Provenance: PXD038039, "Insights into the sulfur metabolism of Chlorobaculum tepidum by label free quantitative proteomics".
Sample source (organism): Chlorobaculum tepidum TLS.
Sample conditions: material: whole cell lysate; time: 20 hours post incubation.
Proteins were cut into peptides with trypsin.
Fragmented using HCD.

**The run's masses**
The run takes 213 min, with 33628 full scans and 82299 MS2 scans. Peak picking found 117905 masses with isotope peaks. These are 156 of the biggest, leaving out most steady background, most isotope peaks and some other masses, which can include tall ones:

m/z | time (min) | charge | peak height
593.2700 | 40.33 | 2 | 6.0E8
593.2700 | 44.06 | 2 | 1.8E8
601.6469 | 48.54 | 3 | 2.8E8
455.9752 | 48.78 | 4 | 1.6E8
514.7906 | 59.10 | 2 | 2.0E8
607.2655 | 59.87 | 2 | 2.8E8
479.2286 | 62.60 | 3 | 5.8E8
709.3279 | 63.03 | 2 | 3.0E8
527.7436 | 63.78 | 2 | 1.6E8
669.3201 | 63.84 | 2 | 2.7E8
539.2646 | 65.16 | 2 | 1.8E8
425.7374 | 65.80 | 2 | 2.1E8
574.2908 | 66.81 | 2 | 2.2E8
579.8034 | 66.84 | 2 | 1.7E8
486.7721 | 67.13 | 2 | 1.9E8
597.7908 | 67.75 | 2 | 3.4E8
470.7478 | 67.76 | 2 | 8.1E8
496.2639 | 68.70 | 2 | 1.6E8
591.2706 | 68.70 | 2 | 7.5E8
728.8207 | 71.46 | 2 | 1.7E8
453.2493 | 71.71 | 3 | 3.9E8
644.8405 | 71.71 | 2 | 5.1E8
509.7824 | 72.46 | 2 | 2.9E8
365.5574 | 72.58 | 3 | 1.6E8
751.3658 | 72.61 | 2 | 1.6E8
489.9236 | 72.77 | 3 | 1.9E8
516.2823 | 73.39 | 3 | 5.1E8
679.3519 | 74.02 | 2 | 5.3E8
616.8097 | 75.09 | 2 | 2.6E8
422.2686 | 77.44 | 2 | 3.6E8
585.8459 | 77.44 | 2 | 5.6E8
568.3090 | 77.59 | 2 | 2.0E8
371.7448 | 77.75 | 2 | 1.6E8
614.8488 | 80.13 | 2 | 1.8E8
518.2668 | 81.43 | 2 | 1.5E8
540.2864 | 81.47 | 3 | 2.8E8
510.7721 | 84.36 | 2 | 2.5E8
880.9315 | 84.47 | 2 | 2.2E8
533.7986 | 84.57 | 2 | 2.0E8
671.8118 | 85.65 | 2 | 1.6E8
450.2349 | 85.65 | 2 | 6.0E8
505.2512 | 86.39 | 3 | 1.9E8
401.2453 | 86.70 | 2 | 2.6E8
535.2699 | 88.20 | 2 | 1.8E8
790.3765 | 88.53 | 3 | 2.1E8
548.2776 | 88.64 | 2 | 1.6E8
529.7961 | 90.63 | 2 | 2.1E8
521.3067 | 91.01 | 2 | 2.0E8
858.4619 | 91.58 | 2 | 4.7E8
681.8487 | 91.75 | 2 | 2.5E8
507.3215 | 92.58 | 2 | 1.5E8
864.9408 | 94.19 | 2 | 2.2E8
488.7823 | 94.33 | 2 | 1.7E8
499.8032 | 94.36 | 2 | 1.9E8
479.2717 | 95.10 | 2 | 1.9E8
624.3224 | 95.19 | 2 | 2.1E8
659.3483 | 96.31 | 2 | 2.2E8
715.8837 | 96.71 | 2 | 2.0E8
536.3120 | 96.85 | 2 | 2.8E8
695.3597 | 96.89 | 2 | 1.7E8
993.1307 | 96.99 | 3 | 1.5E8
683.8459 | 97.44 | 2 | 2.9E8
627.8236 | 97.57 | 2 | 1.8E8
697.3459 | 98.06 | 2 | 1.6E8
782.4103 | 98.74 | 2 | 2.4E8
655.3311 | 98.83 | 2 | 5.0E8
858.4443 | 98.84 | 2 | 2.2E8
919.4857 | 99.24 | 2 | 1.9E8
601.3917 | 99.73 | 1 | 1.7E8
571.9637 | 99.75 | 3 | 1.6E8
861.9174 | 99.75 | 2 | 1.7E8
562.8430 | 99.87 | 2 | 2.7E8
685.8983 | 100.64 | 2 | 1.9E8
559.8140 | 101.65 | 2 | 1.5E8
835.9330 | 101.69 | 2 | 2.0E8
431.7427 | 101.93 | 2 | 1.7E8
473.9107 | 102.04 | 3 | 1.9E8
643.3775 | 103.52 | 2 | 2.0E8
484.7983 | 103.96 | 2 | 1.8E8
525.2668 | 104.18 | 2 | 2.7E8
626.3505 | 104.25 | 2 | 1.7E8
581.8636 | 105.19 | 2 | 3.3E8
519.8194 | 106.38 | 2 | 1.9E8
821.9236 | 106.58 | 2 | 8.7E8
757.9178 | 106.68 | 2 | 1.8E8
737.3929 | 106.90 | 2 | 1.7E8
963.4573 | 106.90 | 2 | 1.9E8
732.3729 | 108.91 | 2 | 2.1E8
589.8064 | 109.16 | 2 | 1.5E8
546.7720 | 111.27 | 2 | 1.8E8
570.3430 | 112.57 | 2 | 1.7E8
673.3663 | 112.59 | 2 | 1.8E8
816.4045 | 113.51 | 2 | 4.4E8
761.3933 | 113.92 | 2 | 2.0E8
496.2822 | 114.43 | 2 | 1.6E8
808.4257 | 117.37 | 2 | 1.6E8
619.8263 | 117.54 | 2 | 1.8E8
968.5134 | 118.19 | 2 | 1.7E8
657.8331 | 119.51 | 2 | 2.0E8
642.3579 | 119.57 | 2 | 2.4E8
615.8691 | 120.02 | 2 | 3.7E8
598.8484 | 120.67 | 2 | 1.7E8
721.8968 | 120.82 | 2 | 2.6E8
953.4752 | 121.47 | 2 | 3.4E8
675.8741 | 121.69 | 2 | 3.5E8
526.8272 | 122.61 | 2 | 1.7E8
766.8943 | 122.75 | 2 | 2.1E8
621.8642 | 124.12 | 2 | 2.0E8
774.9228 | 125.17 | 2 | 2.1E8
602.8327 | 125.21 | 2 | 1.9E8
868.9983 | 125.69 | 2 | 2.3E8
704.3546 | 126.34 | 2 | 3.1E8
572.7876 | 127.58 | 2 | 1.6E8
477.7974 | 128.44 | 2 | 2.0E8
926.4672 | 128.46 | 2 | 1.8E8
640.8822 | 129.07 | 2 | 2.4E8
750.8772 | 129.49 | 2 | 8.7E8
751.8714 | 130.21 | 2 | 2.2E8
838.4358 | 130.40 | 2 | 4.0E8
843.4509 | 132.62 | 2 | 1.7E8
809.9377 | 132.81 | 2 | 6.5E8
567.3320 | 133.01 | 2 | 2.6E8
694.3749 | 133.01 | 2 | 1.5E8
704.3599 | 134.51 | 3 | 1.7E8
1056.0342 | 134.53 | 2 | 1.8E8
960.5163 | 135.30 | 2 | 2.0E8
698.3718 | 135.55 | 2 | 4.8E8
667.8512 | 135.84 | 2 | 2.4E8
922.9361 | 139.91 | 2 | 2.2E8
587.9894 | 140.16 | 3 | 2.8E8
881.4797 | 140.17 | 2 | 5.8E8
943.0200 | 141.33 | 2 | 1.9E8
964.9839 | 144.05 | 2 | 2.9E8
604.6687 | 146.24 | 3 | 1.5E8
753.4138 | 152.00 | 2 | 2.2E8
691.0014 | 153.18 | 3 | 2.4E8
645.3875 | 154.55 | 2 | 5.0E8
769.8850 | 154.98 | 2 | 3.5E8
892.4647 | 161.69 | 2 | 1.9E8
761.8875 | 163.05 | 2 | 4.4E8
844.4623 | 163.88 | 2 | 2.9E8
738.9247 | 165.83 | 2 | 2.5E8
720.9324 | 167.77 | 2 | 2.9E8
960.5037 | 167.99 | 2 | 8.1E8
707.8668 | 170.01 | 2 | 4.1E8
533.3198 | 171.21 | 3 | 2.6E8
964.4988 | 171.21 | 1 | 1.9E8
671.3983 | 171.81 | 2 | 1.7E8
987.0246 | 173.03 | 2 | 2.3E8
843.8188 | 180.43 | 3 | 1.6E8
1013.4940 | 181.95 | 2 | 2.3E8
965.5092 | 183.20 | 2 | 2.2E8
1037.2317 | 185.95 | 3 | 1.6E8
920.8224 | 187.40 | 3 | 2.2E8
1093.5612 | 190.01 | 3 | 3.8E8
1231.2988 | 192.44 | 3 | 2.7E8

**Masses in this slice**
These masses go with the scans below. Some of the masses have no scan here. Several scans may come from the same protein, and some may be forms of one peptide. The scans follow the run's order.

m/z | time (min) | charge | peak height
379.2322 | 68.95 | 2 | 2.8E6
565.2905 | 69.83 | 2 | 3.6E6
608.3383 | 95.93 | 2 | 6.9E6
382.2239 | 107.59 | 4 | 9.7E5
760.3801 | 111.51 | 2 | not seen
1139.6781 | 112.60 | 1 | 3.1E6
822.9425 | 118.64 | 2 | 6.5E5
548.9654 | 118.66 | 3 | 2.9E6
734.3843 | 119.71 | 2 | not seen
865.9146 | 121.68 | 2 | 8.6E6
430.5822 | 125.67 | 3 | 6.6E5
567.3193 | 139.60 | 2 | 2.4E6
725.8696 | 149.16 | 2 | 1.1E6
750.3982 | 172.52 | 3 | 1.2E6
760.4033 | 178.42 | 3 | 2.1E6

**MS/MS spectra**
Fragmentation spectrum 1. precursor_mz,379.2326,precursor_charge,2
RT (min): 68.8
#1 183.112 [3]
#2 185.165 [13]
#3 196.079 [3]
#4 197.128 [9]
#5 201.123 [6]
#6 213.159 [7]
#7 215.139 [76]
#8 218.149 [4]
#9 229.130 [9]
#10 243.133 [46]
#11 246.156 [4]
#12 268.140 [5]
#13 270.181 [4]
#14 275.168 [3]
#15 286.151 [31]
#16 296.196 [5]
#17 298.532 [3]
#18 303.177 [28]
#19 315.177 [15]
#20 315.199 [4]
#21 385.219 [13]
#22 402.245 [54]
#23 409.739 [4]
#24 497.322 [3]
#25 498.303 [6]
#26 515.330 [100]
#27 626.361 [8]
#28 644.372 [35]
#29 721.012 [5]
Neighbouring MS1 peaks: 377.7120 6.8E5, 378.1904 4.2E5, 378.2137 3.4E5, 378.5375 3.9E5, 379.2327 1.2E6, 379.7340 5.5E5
Matched peaks: {"185.165": "int. IV-CO", "213.159": "int. IV", "215.139": "a2+", "229.130": "y2-NH3+", "243.133": "b2+", "246.156": "y2+", "270.181": "int. IVG", "286.151": "y3-NH3+", "303.177": "y3+", "385.219": "y4-NH3+", "402.245": "y4+", "498.303": "y5-NH3+", "515.330": "y5+", "626.361": "y6-H2O+", "644.372": "y6+"}
Best candidate: LEIVGAR
Confidence: almost certain

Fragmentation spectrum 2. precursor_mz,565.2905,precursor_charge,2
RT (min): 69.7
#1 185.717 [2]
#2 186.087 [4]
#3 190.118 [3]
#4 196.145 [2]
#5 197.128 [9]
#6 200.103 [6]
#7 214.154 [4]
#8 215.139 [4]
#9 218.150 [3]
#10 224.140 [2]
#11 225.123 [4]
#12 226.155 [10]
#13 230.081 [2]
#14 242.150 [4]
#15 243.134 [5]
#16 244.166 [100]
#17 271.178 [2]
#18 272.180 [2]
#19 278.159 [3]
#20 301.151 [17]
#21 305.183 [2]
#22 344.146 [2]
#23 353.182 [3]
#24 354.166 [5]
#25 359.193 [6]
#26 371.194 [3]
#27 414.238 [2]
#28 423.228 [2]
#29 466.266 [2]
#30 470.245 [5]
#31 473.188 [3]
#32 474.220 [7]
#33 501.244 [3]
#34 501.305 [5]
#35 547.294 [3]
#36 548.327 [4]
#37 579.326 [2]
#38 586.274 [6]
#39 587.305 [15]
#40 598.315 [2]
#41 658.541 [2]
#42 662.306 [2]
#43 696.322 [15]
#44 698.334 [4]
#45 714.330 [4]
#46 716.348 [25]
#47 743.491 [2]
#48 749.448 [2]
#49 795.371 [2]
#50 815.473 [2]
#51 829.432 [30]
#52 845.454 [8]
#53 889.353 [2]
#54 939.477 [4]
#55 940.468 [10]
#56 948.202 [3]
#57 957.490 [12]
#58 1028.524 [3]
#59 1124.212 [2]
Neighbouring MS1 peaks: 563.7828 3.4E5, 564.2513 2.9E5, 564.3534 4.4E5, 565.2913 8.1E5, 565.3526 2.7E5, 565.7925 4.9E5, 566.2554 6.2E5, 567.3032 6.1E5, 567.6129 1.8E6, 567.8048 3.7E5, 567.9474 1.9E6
Matched peaks: {"200.103": "int. AQ", "214.154": "int. QL-CO", "215.139": "int. LE-CO", "225.123": "int. LE-H2O", "226.155": "y2-H2O+", "242.150": "int. QL", "243.134": "int. LE", "244.166": "y2+", "301.151": "b3+", "344.146": "int. LDD", "353.182": "int. QLE-H2O", "359.193": "y3+", "371.194": "int. QLE", "414.238": "b4+", "470.245": "y8-H2O++", "473.188": "int. ELDD", "474.220": "y4+", "587.305": "y5+", "698.334": "y6-H2O+", "716.348": "y6+", "829.432": "y7+", "939.477": "y8-H2O+", "940.468": "y8-NH3+", "957.490": "y8+", "1028.524": "y9+"}
Best candidate: TAQLELDDPK
Confidence: almost certain

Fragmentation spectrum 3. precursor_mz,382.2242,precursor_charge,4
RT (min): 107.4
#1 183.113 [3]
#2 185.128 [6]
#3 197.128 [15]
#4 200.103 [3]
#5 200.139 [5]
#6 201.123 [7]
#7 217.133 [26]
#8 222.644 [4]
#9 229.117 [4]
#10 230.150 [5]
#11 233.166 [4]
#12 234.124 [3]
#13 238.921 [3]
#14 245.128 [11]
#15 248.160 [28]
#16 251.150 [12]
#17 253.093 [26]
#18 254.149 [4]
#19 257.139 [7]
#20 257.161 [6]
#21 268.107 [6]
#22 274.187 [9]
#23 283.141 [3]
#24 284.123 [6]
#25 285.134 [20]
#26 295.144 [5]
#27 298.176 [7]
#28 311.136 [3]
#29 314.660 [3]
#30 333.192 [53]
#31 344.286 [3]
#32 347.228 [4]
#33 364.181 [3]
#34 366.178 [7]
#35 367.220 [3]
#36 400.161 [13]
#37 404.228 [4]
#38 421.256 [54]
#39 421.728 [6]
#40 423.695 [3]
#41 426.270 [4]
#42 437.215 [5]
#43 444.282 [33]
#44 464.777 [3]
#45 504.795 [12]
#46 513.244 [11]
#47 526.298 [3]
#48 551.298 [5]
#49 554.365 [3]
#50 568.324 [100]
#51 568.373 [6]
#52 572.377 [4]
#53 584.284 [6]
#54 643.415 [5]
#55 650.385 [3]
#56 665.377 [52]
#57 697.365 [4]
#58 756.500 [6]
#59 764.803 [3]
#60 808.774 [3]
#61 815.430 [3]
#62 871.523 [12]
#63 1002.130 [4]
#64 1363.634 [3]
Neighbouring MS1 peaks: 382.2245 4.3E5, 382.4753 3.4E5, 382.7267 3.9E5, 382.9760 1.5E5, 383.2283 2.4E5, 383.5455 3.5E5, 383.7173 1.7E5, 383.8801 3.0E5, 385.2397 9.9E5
Matched peaks: {"222.644": "y4++", "230.150": "a3+", "248.160": "y2+", "347.228": "y3+", "426.270": "y4-H2O+", "444.282": "y4+", "504.795": "y9++", "554.365": "y5-H2O+", "572.377": "y5+", "643.415": "y6+", "756.500": "y7+", "871.523": "y8+"}
Best candidate: VSALFHDIAKPVTK
Confidence: almost certain

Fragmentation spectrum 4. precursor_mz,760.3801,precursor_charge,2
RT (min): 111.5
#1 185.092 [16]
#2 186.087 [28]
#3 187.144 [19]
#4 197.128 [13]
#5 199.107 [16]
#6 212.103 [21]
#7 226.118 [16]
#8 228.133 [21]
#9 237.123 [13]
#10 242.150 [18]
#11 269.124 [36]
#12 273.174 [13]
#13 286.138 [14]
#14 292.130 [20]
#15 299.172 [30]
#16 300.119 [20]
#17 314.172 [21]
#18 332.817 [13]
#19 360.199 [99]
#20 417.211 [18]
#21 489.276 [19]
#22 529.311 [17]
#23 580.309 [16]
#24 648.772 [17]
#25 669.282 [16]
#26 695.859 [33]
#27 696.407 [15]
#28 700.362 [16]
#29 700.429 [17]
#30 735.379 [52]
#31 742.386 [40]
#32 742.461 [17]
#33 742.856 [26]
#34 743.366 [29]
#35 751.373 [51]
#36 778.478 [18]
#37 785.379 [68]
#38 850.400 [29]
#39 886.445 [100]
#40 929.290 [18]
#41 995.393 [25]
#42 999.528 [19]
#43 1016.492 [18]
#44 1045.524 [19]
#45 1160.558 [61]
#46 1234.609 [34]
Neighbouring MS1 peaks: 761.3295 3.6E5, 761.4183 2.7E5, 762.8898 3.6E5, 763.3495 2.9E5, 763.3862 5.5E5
Matched peaks: {"269.124": "b2-NH3+", "286.138": "int. GEV", "314.172": "int. VVD", "360.199": "y3+", "695.859": "y12++", "735.379": "y6+", "751.373": "parent-H2O++", "785.379": "b7+", "850.400": "y7+", "1045.524": "b9+", "1160.558": "b10+", "1234.609": "y11+"}
Best candidate: ERGEVVDLFDGQR
Confidence: almost certain

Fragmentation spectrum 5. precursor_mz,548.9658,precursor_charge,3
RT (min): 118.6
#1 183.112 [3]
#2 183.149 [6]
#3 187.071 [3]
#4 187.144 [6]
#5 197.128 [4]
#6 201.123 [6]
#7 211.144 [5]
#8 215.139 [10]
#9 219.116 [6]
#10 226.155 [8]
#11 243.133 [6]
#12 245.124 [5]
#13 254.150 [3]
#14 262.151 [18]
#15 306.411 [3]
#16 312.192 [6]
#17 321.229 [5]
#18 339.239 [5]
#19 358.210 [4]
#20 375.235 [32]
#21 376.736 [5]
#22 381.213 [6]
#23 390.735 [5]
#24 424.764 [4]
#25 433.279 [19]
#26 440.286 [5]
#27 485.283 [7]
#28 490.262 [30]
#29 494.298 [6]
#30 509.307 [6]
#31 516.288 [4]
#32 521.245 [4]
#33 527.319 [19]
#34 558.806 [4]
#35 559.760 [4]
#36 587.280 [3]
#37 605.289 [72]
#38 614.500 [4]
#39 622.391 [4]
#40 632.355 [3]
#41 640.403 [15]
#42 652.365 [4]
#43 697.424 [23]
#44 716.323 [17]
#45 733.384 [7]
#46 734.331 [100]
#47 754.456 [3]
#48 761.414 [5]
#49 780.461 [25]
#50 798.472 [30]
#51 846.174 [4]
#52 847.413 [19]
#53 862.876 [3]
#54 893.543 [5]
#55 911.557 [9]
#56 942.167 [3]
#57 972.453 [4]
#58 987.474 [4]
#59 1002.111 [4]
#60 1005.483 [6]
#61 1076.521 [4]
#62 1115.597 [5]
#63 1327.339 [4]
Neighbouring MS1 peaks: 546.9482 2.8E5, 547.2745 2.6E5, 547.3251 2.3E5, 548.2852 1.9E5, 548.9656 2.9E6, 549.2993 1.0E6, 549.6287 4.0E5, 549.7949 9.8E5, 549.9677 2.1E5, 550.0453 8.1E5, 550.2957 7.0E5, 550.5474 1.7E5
Matched peaks: {"183.112": "int. SI-H2O", "183.149": "int. PI-CO", "187.144": "int. IT-CO", "197.128": "int. IT-H2O", "201.123": "int. SI", "211.144": "int. PI", "215.139": "int. IT", "226.155": "b2+", "243.133": "int. LE", "245.124": "y2-NH3+", "262.151": "y2+", "312.192": "b6-NH3++", "321.229": "b3-H2O+", "339.239": "b3+", "358.210": "y3-NH3+", "375.235": "y3+", "390.735": "b8-H2O++", "440.286": "b4+", "490.262": "y4+", "509.307": "b5-H2O+", "527.319": "b5+", "587.280": "y5-H2O+", "605.289": "y5+", "622.391": "b6-H2O+", "640.403": "b6+", "697.424": "b7+", "716.323": "y6-H2O+", "734.331": "y6+", "780.461": "b8-H2O+", "798.472": "b8+", "847.413": "y7+", "893.543": "b9-H2O+", "911.557": "b9+", "987.474": "y9-H2O+", "1005.483": "y9+"}
Best candidate: KPITSIGTLEDDLSR
Confidence: almost certain

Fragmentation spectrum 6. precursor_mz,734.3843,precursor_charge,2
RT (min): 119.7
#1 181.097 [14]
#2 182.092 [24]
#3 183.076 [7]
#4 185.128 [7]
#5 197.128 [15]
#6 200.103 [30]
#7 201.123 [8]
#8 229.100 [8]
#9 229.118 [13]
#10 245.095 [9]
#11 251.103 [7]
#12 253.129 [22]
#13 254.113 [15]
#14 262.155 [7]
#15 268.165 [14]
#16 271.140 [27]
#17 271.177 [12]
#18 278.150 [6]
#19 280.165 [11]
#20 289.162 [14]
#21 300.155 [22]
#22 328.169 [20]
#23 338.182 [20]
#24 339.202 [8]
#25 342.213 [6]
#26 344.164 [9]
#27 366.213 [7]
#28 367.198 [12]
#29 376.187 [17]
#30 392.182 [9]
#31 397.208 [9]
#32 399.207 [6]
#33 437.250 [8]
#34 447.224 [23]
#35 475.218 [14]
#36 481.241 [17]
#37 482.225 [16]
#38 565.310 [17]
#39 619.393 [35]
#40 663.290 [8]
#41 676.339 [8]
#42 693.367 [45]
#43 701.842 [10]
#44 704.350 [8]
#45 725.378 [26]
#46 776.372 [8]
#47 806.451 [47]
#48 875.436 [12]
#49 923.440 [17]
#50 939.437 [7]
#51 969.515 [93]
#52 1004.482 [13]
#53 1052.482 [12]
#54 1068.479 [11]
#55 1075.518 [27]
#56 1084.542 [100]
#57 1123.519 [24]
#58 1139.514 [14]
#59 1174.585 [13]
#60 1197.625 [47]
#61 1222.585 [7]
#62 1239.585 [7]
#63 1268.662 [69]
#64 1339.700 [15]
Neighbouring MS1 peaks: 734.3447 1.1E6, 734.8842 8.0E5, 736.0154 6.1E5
Matched peaks: {"182.092": "b2-H2O+", "183.076": "b2-NH3+", "185.128": "int. AL", "200.103": "b2+", "201.123": "int. LD-CO", "229.118": "int. LD", "253.129": "b3-H2O+", "254.113": "b3-NH3+", "271.140": "b3+", "300.155": "int. ALD", "338.182": "y2+", "366.213": "b4-H2O+", "367.198": "b4-NH3+", "392.182": "int. LDY", "437.250": "y3+", "481.241": "b5-H2O+", "482.225": "b5-NH3+", "565.310": "y4+", "676.339": "y5-NH3+", "693.367": "y5+", "725.378": "parent-H2O++", "806.451": "y6+", "969.515": "y7+", "1084.542": "y8+", "1197.625": "y9+", "1268.662": "y10+", "1339.700": "y11+"}
Best candidate: QAALDYIQQVYR
Confidence: almost certain
Further peaks fit a co-eluting peptide: M[+15.9949]PVAEFLNMENR [z=2] - b2+ 245.095, y2+ 289.162, b3+ 344.164, y5+ 663.290, y6+ 776.372, y7+ 923.440, y8+ 1052.482, y9+ 1123.519, y10+ 1222.585

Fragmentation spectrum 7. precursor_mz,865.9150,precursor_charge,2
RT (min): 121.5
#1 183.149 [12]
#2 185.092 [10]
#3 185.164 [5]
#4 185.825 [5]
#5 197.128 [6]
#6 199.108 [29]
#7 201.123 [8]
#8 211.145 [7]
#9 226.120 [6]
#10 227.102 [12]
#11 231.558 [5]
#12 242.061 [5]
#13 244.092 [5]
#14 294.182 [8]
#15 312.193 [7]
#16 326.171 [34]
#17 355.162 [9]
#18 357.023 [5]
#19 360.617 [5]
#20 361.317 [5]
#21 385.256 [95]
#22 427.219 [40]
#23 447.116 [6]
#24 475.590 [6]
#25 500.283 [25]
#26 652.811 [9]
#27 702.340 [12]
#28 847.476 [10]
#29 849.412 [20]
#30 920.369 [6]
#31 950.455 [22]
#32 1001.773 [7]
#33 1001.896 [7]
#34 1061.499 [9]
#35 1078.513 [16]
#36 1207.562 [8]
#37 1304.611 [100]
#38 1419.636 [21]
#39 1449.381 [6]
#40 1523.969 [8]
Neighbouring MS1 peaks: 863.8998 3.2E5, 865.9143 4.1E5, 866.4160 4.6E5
Matched peaks: {"183.149": "int. PL-CO", "199.108": "b2+", "211.145": "int. PL", "227.102": "int. PE", "294.182": "b3-H2O+", "312.193": "b3+", "326.171": "int. PLD", "355.162": "int. PEQ", "385.256": "y3+", "427.219": "b4+", "500.283": "y4+", "652.811": "y11++", "702.340": "y6+", "849.412": "y7+", "950.455": "y8+", "1061.499": "y9-NH3+", "1078.513": "y9+", "1207.562": "y10+", "1304.611": "y11+", "1419.636": "y12+"}
Best candidate: TPLDPEQTFSDDPLR
Confidence: almost certain

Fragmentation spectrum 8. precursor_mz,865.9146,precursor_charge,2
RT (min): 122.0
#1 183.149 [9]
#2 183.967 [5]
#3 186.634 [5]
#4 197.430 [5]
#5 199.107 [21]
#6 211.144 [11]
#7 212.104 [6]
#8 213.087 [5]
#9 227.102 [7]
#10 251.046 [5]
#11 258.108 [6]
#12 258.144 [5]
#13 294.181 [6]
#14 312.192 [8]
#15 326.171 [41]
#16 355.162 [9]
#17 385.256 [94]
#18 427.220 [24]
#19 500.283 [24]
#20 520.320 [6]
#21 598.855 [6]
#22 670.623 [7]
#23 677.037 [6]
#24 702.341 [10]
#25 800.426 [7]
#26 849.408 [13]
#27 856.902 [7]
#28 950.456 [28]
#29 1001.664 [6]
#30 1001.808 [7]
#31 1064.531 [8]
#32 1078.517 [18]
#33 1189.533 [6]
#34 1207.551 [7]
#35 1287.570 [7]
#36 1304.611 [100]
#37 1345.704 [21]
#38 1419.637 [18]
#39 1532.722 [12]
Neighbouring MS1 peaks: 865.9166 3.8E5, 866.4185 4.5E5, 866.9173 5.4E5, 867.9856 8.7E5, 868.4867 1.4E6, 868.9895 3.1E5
Same precursor as scan 7. The peaks in common include scan 7's y4+, y6+, y7+, y8+, y9+, y10+, y11+ and y12+.
Matched peaks: {"183.149": "int. PL-CO", "199.107": "b2+", "211.144": "int. PL", "213.087": "int. DP", "227.102": "int. PE", "258.108": "int. EQ", "294.181": "b3-H2O+", "312.192": "b3+", "326.171": "int. PLD", "355.162": "int. PEQ", "385.256": "y3+", "427.220": "b4+", "500.283": "y4+", "702.341": "y6+", "849.408": "y7+", "856.902": "parent-H2O++", "950.456": "y8+", "1078.517": "y9+", "1207.551": "y10+", "1304.611": "y11+", "1419.637": "y12+", "1532.722": "y13+"}
Best candidate: TPLDPEQTFSDDPLR
Confidence: almost certain

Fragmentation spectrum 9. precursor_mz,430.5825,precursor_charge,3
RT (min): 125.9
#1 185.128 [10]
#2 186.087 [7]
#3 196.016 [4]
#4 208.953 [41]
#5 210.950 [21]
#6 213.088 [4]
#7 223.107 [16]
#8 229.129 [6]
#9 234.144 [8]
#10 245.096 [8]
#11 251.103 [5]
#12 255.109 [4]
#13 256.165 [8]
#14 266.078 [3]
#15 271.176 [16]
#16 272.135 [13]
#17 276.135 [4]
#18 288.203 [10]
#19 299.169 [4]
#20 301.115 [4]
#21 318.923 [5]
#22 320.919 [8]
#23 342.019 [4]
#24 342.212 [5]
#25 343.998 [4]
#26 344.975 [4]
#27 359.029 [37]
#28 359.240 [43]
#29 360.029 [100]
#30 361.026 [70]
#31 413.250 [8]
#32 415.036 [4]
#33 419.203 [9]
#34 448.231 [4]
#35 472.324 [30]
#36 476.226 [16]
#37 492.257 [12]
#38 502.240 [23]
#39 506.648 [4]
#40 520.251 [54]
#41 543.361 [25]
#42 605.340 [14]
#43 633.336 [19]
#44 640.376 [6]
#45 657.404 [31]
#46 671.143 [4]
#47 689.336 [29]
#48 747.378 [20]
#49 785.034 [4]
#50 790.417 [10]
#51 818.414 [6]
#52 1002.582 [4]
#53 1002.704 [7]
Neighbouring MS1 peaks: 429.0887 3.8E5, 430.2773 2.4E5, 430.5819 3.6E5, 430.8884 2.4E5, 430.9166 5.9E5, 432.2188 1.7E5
Matched peaks: {"255.109": "b2-NH3+", "256.165": "int. ALA", "271.176": "y2-NH3+", "272.135": "b2+", "288.203": "y2+", "299.169": "int. INA", "342.212": "y3-NH3+", "359.240": "y3+", "419.203": "b3+", "472.324": "y4+", "492.257": "a4+", "502.240": "b4-H2O+", "520.251": "b4+", "543.361": "y5+", "605.340": "a5+", "633.336": "b5+", "640.376": "y6-NH3+", "657.404": "y6+", "747.378": "b6+", "790.417": "a7+", "818.414": "b7+"}
Best candidate: RDFTINALALR
Confidence: almost certain

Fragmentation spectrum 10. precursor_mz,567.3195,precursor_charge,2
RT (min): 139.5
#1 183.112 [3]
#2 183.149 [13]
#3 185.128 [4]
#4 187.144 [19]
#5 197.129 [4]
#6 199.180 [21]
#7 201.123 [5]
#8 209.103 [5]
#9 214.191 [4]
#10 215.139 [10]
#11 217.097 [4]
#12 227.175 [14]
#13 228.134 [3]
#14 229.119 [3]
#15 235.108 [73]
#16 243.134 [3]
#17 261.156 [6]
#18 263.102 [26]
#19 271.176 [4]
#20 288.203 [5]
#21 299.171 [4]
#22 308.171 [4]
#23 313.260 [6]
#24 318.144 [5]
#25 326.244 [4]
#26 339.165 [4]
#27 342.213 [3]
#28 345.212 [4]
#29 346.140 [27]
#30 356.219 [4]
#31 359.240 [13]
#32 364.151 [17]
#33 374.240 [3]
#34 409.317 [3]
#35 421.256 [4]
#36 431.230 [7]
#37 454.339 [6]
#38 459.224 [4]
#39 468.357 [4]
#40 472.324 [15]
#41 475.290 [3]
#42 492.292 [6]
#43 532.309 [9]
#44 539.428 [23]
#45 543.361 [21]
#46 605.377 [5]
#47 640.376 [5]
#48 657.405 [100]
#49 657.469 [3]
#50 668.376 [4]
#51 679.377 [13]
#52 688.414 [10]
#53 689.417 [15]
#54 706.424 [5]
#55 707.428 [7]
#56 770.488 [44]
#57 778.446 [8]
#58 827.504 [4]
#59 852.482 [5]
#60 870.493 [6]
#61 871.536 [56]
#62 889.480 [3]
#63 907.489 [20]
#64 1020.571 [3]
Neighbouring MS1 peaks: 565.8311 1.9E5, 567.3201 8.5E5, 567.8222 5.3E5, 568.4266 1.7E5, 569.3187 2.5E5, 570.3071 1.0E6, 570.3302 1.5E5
Compared with scan 9, this peptide measures about 156.10 Da lighter. The peaks in common include scan 9's y2+, y3+, y4+, y5+ and y6+. Shifted by that mass: that scan's b3+ to 263.102 (b2+ here), b4+ to 364.151 (b3+ here).
Matched peaks: {"185.128": "int. AL", "187.144": "int. TI-CO", "197.129": "int. TI-H2O", "215.139": "int. TI", "228.134": "int. IN", "235.108": "a2+", "263.102": "b2+", "271.176": "y2-NH3+", "288.203": "y2+", "299.171": "int. INA", "342.213": "y3-NH3+", "346.140": "b3-H2O+", "359.240": "y3+", "364.151": "b3+", "459.224": "b4-H2O+", "472.324": "y4+", "543.361": "y5+", "640.376": "y6-NH3+", "657.405": "y6+", "770.488": "y7+", "871.536": "y8+"}
Best candidate: DFTINALALR
Confidence: almost certain
Further peaks fit a co-eluting peptide: ILEVFGTLGGK [z=2] - b2+ 227.175, y3+ 261.156, b3+ 356.219, y4+ 374.240, y5+ 475.290, y6+ 532.309, y7+ 679.377, y8+ 778.446, y9+ 907.489, y10+ 1020.571

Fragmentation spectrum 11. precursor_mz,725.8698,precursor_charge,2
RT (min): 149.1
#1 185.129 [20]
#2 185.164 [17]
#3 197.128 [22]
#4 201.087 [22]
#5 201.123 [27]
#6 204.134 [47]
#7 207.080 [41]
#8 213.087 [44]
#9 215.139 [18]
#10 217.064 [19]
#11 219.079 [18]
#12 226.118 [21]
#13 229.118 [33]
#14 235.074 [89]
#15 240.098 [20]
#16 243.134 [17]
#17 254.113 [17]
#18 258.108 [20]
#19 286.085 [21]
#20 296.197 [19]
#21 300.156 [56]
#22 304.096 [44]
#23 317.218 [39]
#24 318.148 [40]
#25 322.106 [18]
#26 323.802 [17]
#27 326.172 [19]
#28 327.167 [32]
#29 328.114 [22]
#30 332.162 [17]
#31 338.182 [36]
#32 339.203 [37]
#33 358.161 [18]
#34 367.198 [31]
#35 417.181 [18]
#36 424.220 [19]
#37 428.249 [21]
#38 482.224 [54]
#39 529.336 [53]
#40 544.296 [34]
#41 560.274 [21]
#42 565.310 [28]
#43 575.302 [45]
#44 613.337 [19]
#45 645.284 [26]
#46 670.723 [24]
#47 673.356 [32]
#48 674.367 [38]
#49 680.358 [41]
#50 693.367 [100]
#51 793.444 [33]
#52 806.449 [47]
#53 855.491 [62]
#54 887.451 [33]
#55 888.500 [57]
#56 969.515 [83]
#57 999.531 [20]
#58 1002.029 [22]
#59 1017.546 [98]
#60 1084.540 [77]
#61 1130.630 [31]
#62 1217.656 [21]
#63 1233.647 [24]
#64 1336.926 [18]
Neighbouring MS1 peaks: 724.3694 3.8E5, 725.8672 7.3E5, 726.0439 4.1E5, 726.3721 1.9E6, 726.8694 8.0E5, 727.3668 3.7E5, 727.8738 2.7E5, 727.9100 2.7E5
Compared with scan 6, this peptide measures about 17.03 Da lighter. Recurring here: that scan's y2+, y4+, y5+, y6+, y7+ and y8+. Moved by the same mass: scan 6's b3+ to 254.113.
Matched peaks: {"226.118": "a3+", "254.113": "b3+", "300.156": "int. ALD", "338.182": "y2+", "339.203": "a4+", "367.198": "b4+", "482.224": "b5+", "565.310": "y4+", "645.284": "b6+", "693.367": "y5+", "806.449": "y6+", "969.515": "y7+", "1084.540": "y8+"}
Best candidate: [-17.0265]-QAALDYIQQVYR
Confidence: almost certain
Further peaks fit a co-eluting peptide: M[+15.9949]AVIELVDYAEAPSAAPVVSK [z=3] - b2+ 219.079, b3+ 318.148, y5+ 529.336, b5+ 560.274, b6+ 673.356, y9+ 855.491, b8+ 887.451

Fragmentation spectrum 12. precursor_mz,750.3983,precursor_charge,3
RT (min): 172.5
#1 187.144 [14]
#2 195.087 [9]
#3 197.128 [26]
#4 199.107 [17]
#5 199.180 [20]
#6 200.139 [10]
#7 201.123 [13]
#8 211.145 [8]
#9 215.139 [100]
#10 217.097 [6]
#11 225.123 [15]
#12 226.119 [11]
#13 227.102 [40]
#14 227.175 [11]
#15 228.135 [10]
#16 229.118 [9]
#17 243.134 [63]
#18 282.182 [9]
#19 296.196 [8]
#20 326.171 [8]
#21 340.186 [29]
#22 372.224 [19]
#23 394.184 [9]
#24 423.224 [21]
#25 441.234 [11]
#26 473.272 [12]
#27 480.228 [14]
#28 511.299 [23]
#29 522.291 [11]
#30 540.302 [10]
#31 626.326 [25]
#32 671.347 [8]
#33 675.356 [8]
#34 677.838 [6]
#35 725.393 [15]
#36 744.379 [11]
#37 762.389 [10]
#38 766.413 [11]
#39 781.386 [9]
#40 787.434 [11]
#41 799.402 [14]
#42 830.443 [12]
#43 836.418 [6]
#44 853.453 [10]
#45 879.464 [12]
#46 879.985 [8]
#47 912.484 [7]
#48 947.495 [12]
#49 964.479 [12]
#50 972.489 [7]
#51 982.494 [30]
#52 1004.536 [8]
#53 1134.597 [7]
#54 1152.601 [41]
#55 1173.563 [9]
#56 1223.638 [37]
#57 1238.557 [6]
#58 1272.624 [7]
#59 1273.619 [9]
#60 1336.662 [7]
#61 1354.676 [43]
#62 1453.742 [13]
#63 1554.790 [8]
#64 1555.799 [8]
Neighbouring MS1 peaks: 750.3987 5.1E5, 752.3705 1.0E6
Matched peaks: {"195.087": "int. GH", "199.107": "int. PE-CO", "199.180": "int. II-CO", "200.139": "int. QV-CO", "201.123": "int. TV", "211.145": "int. IP", "215.139": "a2+", "225.123": "b2-H2O+", "227.102": "int. PE", "227.175": "int. II", "228.135": "int. QV", "243.134": "b2+", "340.186": "int. IPE", "441.234": "int. PELT", "511.299": "y5+", "540.302": "int. PELTV", "626.326": "y6+", "671.347": "int. PELTVM", "677.838": "y13++", "725.393": "y7+", "836.418": "y8-NH3+", "853.453": "y8+", "947.495": "y18++", "964.479": "y9-H2O+", "982.494": "y9+", "1134.597": "y11-H2O+", "1152.601": "y11+", "1223.638": "y12+", "1336.662": "y13-H2O+", "1354.676": "y13+", "1453.742": "y14+", "1554.790": "y15+", "1555.799": "y15+ 13C"}
Best candidate: EIIPELTVMAGIEQVDGLGHK
Confidence: almost certain

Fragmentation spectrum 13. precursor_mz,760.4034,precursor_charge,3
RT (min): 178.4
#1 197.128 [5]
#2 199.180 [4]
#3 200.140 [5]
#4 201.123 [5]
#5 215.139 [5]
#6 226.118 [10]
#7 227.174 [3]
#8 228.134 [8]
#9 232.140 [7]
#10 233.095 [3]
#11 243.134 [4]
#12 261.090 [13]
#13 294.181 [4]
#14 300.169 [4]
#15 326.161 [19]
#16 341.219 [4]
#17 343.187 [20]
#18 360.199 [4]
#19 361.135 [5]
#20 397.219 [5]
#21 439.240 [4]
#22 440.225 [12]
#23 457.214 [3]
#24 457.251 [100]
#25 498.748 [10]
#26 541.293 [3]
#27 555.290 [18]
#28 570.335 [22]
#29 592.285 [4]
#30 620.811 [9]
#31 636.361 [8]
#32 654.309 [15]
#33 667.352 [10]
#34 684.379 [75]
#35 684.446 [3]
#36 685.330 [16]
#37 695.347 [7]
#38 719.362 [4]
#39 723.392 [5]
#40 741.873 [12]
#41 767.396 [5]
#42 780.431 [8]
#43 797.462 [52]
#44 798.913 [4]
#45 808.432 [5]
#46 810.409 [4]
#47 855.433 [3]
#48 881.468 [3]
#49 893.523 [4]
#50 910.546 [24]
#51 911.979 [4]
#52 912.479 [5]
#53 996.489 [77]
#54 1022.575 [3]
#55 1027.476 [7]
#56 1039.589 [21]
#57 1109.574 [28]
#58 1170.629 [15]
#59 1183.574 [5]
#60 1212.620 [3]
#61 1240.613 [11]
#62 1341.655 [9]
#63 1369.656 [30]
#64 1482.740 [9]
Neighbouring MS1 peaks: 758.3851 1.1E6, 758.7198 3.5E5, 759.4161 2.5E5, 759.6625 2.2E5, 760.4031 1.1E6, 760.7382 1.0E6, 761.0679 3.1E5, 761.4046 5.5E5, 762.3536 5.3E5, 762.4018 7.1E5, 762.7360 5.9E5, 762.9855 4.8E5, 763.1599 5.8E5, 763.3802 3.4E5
Matched peaks: {"197.128": "int. PV", "199.180": "int. LL-CO", "200.140": "int. LN-CO", "215.139": "int. EL-CO", "226.118": "int. PQ", "227.174": "int. LL", "228.134": "int. LN", "232.140": "y2+", "233.095": "int. ME-CO", "243.134": "int. EL", "261.090": "int. ME", "294.181": "int. PPV", "326.161": "b2-NH3+", "341.219": "int. LLN", "343.187": "b2+", "360.199": "y3+", "361.135": "int. SGTD", "439.240": "y4-H2O+", "440.225": "y4-NH3+", "457.251": "y4+", "498.748": "b9++", "555.290": "b10++", "570.335": "y5+", "620.811": "b11++", "636.361": "b5+", "667.352": "y6-NH3+", "684.379": "y6+", "685.330": "b12++", "723.392": "b6+", "741.873": "b13++", "780.431": "y7-NH3+", "797.462": "y7+", "855.433": "b15++", "881.468": "b8+", "893.523": "y8-NH3+", "910.546": "y8+", "911.979": "b16++", "912.479": "b16++ 13C", "996.489": "b9+", "1039.589": "y9+", "1109.574": "b10+", "1170.629": "y10+", "1212.620": "a11+", "1240.613": "b11+", "1341.655": "a12+", "1369.656": "b12+", "1482.740": "b13+"}
Best candidate: WRPPVSGTDIMELLNLPQGR
Confidence: almost certain

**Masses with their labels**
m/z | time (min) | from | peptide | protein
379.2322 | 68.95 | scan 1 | LEIVGAR | PolyA polymerase family protein (Q8KDQ5)
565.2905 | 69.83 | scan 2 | TAQLELDDPK | PolyA polymerase family protein (Q8KDQ5)
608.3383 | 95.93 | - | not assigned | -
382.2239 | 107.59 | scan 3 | VSALFHDIAKPVTK | PolyA polymerase family protein (Q8KDQ5)
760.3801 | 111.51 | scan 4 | ERGEVVDLFDGQR | PolyA polymerase family protein (Q8KDQ5)
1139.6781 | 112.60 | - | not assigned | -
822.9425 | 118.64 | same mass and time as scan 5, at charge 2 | KPITSIGTLEDDLSR | PolyA polymerase family protein (Q8KDQ5)
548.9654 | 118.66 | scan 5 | KPITSIGTLEDDLSR | PolyA polymerase family protein (Q8KDQ5)
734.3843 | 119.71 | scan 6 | QAALDYIQQVYR | PolyA polymerase family protein (Q8KDQ5)
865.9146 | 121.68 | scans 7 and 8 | TPLDPEQTFSDDPLR | PolyA polymerase family protein (Q8KDQ5)
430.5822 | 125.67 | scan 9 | RDFTINALALR | PolyA polymerase family protein (Q8KDQ5)
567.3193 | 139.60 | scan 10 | DFTINALALR | PolyA polymerase family protein (Q8KDQ5)
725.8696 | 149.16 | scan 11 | [-17.0265]-QAALDYIQQVYR | PolyA polymerase family protein (Q8KDQ5)
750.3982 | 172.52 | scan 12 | EIIPELTVMAGIEQVDGLGHK | PolyA polymerase family protein (Q8KDQ5)
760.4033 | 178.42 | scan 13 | WRPPVSGTDIMELLNLPQGR | PolyA polymerase family protein (Q8KDQ5)

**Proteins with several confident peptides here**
- Scans 1, 2, 3, 4, 5, 6, 7, 8, 9, 10, 11, 12 and 13: 11 peptides of PolyA polymerase family protein (CT0990, Q8KDQ5). These scans cover residues 78-87, 93-99, 109-134, 139-151, 160-174, 240-260, 284-297, 414-433 and 456-467 of its 475 residues.